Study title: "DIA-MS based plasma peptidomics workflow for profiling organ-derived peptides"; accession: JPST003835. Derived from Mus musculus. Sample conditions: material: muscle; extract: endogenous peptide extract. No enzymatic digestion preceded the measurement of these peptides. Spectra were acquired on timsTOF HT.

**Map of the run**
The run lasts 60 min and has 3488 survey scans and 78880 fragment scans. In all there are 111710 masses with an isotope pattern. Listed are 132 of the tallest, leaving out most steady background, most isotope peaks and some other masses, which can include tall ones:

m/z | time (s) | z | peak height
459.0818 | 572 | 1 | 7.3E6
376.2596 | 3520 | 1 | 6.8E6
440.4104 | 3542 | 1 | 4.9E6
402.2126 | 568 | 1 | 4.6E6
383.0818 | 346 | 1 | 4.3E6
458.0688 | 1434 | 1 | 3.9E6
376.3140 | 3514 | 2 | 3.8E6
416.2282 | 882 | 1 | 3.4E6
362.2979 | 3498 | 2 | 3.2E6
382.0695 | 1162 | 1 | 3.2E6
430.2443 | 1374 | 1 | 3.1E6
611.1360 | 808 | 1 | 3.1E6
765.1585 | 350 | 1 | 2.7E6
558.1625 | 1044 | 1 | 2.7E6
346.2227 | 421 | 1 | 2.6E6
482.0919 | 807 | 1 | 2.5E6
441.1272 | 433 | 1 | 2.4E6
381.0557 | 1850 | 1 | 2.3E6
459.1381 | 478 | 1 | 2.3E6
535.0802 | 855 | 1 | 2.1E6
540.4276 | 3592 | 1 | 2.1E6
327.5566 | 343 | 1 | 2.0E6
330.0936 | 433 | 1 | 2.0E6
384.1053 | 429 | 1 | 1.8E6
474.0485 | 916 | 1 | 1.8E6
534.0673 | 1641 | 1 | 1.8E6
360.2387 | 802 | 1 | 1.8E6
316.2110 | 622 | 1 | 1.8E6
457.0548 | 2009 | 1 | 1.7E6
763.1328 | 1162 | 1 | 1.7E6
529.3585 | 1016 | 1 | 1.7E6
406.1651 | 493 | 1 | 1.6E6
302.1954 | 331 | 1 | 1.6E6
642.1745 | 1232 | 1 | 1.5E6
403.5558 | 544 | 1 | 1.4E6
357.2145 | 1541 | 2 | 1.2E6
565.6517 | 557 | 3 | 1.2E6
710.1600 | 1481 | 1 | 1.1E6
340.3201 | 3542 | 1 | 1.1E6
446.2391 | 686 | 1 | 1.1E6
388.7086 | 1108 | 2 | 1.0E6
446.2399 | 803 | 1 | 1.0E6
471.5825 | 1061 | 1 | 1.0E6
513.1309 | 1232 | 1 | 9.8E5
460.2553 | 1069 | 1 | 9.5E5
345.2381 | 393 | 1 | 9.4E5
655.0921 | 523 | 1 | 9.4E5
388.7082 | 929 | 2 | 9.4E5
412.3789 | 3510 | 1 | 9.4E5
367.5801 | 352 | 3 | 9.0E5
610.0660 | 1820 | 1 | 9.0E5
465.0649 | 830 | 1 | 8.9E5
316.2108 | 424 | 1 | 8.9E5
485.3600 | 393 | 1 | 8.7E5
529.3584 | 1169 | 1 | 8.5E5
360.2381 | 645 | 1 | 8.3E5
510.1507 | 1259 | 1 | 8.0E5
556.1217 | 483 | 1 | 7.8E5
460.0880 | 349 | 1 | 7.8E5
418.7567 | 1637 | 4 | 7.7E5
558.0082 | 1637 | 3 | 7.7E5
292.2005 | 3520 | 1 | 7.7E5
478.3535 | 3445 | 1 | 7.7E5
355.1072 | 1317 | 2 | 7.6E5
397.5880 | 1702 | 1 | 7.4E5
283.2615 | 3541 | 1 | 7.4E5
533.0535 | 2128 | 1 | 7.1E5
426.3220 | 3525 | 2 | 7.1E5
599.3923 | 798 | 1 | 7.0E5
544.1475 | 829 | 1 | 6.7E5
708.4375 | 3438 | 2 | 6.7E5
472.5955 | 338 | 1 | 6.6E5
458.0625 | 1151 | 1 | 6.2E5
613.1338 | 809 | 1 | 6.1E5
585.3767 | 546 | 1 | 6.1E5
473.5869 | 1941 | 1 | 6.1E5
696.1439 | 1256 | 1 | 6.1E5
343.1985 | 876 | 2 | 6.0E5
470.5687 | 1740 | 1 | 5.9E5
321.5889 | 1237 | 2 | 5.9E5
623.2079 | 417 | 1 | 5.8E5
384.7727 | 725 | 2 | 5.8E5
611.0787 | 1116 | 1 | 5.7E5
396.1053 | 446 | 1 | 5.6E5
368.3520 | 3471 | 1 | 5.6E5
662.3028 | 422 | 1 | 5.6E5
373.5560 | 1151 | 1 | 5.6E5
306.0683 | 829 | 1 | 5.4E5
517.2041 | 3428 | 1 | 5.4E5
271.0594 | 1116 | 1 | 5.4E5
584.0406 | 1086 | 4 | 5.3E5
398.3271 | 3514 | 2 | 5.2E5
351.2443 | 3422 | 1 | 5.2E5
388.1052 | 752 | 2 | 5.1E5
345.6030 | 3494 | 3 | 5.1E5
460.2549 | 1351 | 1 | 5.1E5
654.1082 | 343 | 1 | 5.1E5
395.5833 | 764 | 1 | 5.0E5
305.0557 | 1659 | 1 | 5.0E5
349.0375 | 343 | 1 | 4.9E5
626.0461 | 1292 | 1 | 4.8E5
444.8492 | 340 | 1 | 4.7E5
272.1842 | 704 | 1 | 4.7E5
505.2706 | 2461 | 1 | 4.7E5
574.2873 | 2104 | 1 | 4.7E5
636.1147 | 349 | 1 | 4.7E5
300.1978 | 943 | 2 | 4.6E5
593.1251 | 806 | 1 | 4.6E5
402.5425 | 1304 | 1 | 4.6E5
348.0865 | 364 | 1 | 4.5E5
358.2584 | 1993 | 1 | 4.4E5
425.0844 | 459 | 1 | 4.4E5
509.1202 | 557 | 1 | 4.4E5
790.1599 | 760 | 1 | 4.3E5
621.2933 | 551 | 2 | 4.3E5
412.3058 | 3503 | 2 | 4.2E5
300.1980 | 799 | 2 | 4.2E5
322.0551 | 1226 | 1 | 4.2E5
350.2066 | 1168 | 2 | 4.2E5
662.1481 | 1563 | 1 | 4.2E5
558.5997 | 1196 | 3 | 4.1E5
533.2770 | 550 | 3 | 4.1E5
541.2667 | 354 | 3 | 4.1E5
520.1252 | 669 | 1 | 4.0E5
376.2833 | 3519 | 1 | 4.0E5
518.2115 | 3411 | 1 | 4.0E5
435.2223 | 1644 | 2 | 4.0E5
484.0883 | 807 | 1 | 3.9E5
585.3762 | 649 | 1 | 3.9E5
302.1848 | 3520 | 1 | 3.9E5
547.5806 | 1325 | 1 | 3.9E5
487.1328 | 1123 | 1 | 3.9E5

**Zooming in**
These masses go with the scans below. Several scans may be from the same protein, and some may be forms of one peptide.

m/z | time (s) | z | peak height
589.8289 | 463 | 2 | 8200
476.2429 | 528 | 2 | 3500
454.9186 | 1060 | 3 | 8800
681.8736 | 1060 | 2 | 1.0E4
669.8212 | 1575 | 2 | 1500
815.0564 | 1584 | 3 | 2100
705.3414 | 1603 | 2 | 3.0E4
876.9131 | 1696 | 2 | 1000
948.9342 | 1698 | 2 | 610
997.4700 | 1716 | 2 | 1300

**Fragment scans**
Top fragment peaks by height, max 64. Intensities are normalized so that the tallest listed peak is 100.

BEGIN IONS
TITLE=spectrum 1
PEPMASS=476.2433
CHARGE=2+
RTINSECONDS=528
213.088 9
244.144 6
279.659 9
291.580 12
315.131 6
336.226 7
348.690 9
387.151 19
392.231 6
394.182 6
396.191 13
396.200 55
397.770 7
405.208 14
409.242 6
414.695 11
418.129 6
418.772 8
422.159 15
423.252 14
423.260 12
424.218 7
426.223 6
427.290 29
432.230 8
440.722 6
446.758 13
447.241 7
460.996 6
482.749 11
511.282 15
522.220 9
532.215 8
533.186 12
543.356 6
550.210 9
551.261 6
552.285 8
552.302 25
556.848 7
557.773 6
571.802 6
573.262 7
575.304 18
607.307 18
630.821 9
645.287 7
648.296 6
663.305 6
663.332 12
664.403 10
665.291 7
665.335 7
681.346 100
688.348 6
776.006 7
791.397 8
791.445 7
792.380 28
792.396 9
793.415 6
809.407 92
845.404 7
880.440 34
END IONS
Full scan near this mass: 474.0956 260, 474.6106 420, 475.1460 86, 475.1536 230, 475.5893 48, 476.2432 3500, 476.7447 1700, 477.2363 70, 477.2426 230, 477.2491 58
Top candidate: AAQEEYIK
ID confidence: 95%
Alternatives: none
Source protein: Fructose-bisphosphate aldolase A (Aldoa, P05064)
Fragment assignments: y5 = 681.346 | y6 = 809.407 | y6-H2O(2+) = 396.200 | y7 = 880.440 | y6-NH3 = 792.380 | y4 = 552.302 | internal QEE = 387.151 | y6(2+) = 405.208 | y3 = 423.260 | y5-H2O = 663.332 | internal QEEY = 550.210 | y6-H2O = 791.397 | y7(2+) = 440.722

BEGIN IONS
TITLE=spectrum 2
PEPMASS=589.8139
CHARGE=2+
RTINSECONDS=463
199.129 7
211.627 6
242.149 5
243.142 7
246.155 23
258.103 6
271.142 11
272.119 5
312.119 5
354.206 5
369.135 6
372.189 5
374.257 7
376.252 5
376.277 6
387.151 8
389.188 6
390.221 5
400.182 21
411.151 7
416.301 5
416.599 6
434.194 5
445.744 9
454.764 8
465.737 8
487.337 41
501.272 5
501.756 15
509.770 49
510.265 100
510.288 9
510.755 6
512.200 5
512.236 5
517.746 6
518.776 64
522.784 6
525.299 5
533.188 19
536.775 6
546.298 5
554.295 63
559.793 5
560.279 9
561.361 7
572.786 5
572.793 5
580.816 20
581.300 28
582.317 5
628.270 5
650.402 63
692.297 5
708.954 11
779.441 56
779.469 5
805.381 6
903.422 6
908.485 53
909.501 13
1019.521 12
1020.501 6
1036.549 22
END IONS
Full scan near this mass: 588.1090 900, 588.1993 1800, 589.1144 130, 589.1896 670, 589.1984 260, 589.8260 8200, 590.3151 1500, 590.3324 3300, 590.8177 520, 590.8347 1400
Against scan 1, the neutral mass is about 227.14 Da heavier. Moved by the same mass, divided by the ion's charge: that scan's y3 to 650.402 (y5 here), y4 to 779.441 (y6 here), y5 to 908.485 (y7 here), y6 to 1036.549 (y8 here), y6(2+) to 518.776 (y8(2+) here).
Top candidate: AAQEEYIKRA
ID confidence: 99%
Alternatives: none
Source protein: Fructose-bisphosphate aldolase A (Aldoa, P05064)
Fragment assignments: y8-NH3(2+) = 510.265 | y8(2+) = 518.776 | y5 = 650.402 | y9(2+) = 554.295 | y6 = 779.441 | y7 = 908.485 | y8-H2O(2+) = 509.770 | y4 = 487.337 | precursor-NH3(2+) = 581.300 | y2 = 246.155 | y8 = 1036.549 | b4 = 400.182 | precursor-H2O(2+) = 580.816 | y8-NH3 = 1019.521 | b3 = 271.142 | y7-H2O(2+) = 445.744 | internal QEE = 387.151 | a3 = 243.142 | y3 = 374.257 | b7 = 805.381 | b9-NH3(2+) = 536.775 | b6 = 692.297 | b5-NH3 = 512.200 | a4 = 372.189 | y6(2+) = 390.221

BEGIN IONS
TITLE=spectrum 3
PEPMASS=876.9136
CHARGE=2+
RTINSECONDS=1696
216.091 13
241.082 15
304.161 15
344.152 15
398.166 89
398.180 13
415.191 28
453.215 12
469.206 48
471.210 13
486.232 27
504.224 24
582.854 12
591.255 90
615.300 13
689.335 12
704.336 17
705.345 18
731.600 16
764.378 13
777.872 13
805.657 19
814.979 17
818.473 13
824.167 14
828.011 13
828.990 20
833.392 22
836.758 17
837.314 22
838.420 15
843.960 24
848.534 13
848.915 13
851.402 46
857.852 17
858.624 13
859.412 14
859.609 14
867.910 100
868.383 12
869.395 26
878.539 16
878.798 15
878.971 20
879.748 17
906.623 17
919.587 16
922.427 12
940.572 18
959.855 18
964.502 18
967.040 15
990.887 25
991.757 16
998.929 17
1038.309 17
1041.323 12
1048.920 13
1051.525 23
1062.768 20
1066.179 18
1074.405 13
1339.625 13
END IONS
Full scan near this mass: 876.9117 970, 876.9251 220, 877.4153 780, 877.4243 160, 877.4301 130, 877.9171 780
Top candidate: QSGAAASESLFISNHAY
ID confidence: 99%
Alternatives: none
Source protein: Fructose-bisphosphate aldolase A (Aldoa, P05064)
Fragment assignments: precursor-H2O(2+) = 867.910 | y5 = 591.255 | b5-NH3 = 398.166 | b6-NH3 = 469.206 | y7 = 851.402 | b5 = 415.191 | b6 = 486.232 | y4 = 504.224 | y9 = 1051.525 | y7-H2O = 833.392 | y13(2+) = 705.345 | y8 = 964.502 | y6 = 704.336 | b4 = 344.152 | b16-NH3(2+) = 777.872 | precursor-NH3(2+) = 868.383

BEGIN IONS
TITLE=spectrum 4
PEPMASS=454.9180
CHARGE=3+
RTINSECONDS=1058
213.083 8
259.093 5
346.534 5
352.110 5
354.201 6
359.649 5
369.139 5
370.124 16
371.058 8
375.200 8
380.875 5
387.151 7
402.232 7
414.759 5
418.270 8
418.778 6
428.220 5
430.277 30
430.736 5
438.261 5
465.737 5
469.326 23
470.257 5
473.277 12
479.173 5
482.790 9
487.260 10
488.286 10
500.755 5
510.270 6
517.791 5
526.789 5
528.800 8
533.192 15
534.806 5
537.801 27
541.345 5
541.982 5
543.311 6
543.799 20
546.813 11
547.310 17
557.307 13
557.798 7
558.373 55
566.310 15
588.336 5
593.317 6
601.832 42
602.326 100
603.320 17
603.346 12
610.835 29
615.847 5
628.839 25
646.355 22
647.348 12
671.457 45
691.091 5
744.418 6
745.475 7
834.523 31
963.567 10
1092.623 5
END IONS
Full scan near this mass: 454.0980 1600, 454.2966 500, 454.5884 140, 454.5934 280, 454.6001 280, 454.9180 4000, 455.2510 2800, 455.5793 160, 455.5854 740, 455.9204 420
Relative to scan 2, the neutral mass is about 184.12 Da heavier. Shifted by that mass: scan 2's y2 to 430.277 (y4 here), y3 to 558.373 (y5 here), y4 to 671.457 (y6 here), y5 to 834.523 (y7 here), y6 to 963.567 (y8 here).
Top candidate: AAQEEYIKRALA
ID confidence: 99%
Alternatives: none
Source protein: Fructose-bisphosphate aldolase A (Aldoa, P05064)
Fragment assignments: y10-NH3(2+) = 602.326 | y5 = 558.373 | y6 = 671.457 | y10-H2O(2+) = 601.832 | y7 = 834.523 | y4 = 430.277 | y10(2+) = 610.835 | y9-H2O(2+) = 537.801 | b11-NH3(2+) = 628.839 | internal IKRA = 469.326 | y11(2+) = 646.355 | y8-H2O(2+) = 473.277 | y9(2+) = 546.813 | y8 = 963.567 | internal QEE = 387.151 | internal EE = 259.093 | y5-NH3 = 541.345 | internal QEE-H2O = 369.139

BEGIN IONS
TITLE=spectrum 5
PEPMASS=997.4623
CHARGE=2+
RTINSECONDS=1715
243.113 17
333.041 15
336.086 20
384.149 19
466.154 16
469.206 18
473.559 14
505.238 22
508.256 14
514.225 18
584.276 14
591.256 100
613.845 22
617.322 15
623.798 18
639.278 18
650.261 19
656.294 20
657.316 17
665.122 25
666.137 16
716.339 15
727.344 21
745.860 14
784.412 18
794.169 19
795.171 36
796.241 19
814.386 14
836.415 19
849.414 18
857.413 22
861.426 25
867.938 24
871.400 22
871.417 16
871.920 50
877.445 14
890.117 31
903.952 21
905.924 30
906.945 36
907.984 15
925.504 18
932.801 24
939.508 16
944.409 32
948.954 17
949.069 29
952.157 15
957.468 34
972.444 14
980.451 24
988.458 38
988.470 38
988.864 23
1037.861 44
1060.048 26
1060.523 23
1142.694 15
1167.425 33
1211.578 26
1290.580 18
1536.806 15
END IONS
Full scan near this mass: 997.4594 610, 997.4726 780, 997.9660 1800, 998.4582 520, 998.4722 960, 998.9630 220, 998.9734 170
Against scan 3, this peptide measures about 241.10 Da heavier. The peaks in common include that scan's y5. Moved by the same mass: that scan's b5 to 656.294 (b8 here), b6 to 727.344 (b9 here).
Top candidate: PSGQSGAAASESLFISNHAY
ID confidence: 90%
Alternatives: none
Source protein: Fructose-bisphosphate aldolase A (Aldoa, P05064)
Fragment assignments: y5 = 591.256 | precursor-H2O(2+) = 988.458 | b19(2+) = 906.945 | b9 = 727.344 | b8 = 656.294 | b14 = 1290.580 | b6 = 514.225 | b8-NH3 = 639.278 | y19(2+) = 948.954 | b18(2+) = 871.417 | b10 = 814.386

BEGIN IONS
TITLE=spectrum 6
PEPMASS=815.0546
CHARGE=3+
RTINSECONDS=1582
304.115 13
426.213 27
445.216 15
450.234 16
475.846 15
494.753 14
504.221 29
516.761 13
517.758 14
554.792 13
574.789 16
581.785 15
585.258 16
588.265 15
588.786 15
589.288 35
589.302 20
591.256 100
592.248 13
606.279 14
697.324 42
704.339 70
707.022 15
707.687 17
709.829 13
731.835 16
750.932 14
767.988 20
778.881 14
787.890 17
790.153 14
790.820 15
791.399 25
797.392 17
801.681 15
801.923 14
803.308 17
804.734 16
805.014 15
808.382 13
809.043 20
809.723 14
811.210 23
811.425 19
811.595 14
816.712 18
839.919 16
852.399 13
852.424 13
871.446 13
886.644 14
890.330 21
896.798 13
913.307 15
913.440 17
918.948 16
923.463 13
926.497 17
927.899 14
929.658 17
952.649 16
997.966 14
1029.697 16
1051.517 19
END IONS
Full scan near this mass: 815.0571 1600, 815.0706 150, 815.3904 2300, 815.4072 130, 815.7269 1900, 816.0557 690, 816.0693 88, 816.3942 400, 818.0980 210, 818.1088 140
Against scan 3, the neutral mass is about 690.33 Da heavier. The peaks in common include that scan's y4, y5, y6 and y9.
Top candidate: GKYTPSGQSGAAASESLFISNHAY
ID confidence: 90%
Alternatives: none
Source protein: Fructose-bisphosphate aldolase A (Aldoa, P05064)
Fragment assignments: y5 = 591.256 | y6 = 704.339 | y4 = 504.221 | y7(2+) = 426.213 | precursor-H2O(3+) = 809.043 | y9 = 1051.517 | b17-H2O(2+) = 787.890 | b16-NH3(2+) = 731.835 | b4 = 450.234 | b13(2+) = 588.786 | y10-H2O(2+) = 581.785 | b11(2+) = 517.758 | internal SES = 304.115

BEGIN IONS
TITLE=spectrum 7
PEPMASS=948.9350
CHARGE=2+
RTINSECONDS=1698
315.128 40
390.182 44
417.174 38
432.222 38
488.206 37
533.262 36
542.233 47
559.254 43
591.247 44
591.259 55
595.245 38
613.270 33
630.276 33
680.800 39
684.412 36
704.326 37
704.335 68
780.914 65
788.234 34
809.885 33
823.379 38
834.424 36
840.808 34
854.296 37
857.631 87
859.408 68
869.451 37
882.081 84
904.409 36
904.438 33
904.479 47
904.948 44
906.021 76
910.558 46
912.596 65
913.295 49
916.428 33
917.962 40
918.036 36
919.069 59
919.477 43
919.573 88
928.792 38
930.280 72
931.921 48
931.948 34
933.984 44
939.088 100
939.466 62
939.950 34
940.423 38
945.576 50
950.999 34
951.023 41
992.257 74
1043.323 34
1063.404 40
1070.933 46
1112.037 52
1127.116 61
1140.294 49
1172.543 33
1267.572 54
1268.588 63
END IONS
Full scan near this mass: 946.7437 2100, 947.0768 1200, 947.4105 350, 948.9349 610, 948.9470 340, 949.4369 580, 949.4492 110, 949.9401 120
Relative to scan 5, this peptide measures about 97.05 Da lighter. The peaks in common include that scan's y5. Shifted by that mass: scan 5's b6 to 417.174 (b5 here), b9 to 630.276 (b8 here).
Top candidate: SGQSGAAASESLFISNHAY
ID confidence: 90%
Alternatives: none
Source protein: Fructose-bisphosphate aldolase A (Aldoa, P05064)
Fragment assignments: y6 = 704.335 | y11 = 1267.572 | y3 = 390.182 | y5 = 591.247 | b7 = 559.254 | b5 = 417.174 | precursor-NH3(2+) = 940.423 | b6 = 488.206 | precursor-H2O(2+) = 939.950 | b8 = 630.276 | b8-NH3 = 613.270

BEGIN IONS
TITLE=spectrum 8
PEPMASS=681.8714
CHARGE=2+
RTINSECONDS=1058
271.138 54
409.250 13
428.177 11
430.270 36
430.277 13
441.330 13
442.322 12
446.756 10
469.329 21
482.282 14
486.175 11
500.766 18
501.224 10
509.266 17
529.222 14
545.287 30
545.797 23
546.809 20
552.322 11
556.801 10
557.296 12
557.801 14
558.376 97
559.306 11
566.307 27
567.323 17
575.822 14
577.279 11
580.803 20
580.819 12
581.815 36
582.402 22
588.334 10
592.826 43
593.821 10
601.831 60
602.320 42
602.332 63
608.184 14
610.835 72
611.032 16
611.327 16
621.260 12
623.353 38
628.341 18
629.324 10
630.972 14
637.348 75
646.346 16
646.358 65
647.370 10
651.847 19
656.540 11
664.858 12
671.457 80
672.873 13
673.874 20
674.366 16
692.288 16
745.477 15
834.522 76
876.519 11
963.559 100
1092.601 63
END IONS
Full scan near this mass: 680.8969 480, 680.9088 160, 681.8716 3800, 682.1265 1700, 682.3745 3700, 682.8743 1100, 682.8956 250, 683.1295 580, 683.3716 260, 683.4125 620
Same neutral mass as scan 4, in a different charge state and at about the same time. Shared peaks include scan 4's y4, y5, y6, y7, y8, y9(2+), y10(2+) and y11(2+).
Top candidate: AAQEEYIKRALA
ID confidence: 99%
Alternatives: none
Source protein: Fructose-bisphosphate aldolase A (Aldoa, P05064)
Fragment assignments: y8 = 963.559 | y5 = 558.376 | y6 = 671.457 | y7 = 834.522 | b11(2+) = 637.348 | y10(2+) = 610.835 | y11(2+) = 646.358 | y9 = 1092.601 | y10-H2O(2+) 13C = 602.332 | y10-H2O(2+) = 601.831 | b3 = 271.138 | y10-NH3(2+) = 602.320 | b9(2+) = 545.287 | y9(2+) = 546.809 | b10(2+) = 580.803 | b11-H2O(2+) = 628.341 | b6 = 692.288 | b5 = 529.222 | y8(2+) = 482.282 | y7-NH3(2+) = 409.250 | y4 = 430.277 | precursor-H2O(2+) = 672.873

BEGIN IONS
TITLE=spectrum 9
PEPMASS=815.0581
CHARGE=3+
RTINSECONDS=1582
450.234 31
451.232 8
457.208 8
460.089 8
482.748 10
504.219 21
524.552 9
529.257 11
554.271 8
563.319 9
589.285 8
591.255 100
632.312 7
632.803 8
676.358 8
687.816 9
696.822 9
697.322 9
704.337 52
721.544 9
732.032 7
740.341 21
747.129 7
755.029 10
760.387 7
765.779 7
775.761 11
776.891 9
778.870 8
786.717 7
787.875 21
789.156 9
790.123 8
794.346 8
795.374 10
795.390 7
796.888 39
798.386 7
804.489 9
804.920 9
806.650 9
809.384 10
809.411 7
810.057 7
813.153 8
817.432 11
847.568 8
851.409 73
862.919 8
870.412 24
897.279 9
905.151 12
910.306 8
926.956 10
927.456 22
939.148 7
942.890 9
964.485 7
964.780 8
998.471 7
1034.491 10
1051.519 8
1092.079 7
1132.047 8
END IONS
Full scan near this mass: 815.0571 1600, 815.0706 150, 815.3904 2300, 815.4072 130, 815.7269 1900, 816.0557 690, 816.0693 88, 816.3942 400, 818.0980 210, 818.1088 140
Same precursor as scan 6 and at about the same time. Shared peaks include that scan's b4, y4, y5, y6 and y9.
Top candidate: GKYTPSGQSGAAASESLFISNHAY
ID confidence: 90%
Alternatives: none
Source protein: Fructose-bisphosphate aldolase A (Aldoa, P05064)
Fragment assignments: y5 = 591.255 | y7 = 851.409 | y6 = 704.337 | b17(2+) = 796.888 | b4 = 450.234 | b18(2+) = 870.412 | b16(2+) = 740.341 | y4 = 504.219 | b17-H2O(2+) = 787.875 | b11 = 1034.491 | precursor-NH3(3+) = 809.384 | y8(2+) = 482.748 | b19(2+) = 926.956 | b15(2+) 13C = 697.322 | b15(2+) = 696.822 | b15-H2O(2+) = 687.816 | y9 = 1051.519 | b14(2+) = 632.312 | y8 = 964.485

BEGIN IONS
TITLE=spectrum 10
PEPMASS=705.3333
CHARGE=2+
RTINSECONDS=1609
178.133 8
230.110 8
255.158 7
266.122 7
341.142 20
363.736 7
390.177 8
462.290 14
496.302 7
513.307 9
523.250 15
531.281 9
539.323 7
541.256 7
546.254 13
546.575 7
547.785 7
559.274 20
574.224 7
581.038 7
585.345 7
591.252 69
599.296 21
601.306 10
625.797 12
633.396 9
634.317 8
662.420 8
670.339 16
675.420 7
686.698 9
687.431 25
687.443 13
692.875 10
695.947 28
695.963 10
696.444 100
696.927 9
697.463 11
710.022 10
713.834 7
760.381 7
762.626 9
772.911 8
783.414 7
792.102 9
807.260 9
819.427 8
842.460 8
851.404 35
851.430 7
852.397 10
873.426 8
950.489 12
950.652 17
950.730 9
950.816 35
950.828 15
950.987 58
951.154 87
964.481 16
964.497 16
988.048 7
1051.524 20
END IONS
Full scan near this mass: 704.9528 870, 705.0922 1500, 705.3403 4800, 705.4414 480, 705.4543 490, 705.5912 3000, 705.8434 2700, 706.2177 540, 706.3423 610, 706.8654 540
Compared with scan 3, the neutral mass is about 343.16 Da lighter. The peaks in common include scan 3's y5, y7, y8 and y9.
Top candidate: AASESLFISNHAY
ID confidence: 90%
Alternatives: none
Source protein: Fructose-bisphosphate aldolase A (Aldoa, P05064)
Fragment assignments: y5 = 591.252 | y7 = 851.404 | b4-H2O = 341.142 | y9 = 1051.524 | b6 = 559.274 | y8 = 964.481 | y11-NH3(2+) = 625.797 | a6 = 531.281 | b8 = 819.427 | b3 = 230.110 | y3 = 390.177 | y5-NH3 = 574.224 | b6-H2O = 541.256

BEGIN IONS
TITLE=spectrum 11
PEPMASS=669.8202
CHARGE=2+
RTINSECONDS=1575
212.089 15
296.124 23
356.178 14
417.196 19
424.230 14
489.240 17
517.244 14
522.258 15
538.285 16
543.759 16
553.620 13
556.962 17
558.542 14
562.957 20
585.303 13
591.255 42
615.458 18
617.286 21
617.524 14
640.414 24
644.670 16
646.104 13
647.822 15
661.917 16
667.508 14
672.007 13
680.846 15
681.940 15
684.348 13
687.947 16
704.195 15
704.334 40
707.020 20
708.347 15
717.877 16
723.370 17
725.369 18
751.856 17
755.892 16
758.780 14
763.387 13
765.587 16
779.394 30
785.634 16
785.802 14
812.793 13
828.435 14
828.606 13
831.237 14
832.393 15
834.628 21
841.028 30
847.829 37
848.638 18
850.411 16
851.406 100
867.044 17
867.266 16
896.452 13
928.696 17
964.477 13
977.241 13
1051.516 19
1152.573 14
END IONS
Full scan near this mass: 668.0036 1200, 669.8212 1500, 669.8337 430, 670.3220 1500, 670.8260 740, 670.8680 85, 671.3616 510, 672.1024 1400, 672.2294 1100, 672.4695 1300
Against scan 10, this peptide measures about 71.03 Da lighter. The peaks in common include that scan's y5, y7, y8 and y9.
Top candidate: ASESLFISNHAY
ID confidence: 99%
Alternatives: none
Source protein: Fructose-bisphosphate aldolase A (Aldoa, P05064)
Fragment assignments: y7 = 851.406 | y5 = 591.255 | y6 = 704.334 | b6-H2O = 617.286 | y9 = 1051.516 | y7-H2O(2+) = 417.196 | b10(2+) = 543.759 | y8 = 964.477

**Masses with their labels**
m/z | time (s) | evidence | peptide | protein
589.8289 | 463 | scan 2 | AAQEEYIKRA | Aldoa
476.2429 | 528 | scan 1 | AAQEEYIK | Aldoa
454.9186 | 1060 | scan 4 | AAQEEYIKRALA | Aldoa
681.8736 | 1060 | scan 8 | AAQEEYIKRALA | Aldoa
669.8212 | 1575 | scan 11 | ASESLFISNHAY | Aldoa
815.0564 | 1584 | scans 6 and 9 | GKYTPSGQSGAAASESLFISNHAY | Aldoa
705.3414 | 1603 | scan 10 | AASESLFISNHAY | Aldoa
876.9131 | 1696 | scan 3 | QSGAAASESLFISNHAY | Aldoa
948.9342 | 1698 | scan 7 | SGQSGAAASESLFISNHAY | Aldoa
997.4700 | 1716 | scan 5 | PSGQSGAAASESLFISNHAY | Aldoa

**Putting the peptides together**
- Scans 1, 2, 3, 4, 5, 6, 7, 8, 9, 10 and 11: 9 peptides of Fructose-bisphosphate aldolase A (Aldoa, P05064). These scans cover residues 323-334 and 341-364 of its 364 residues.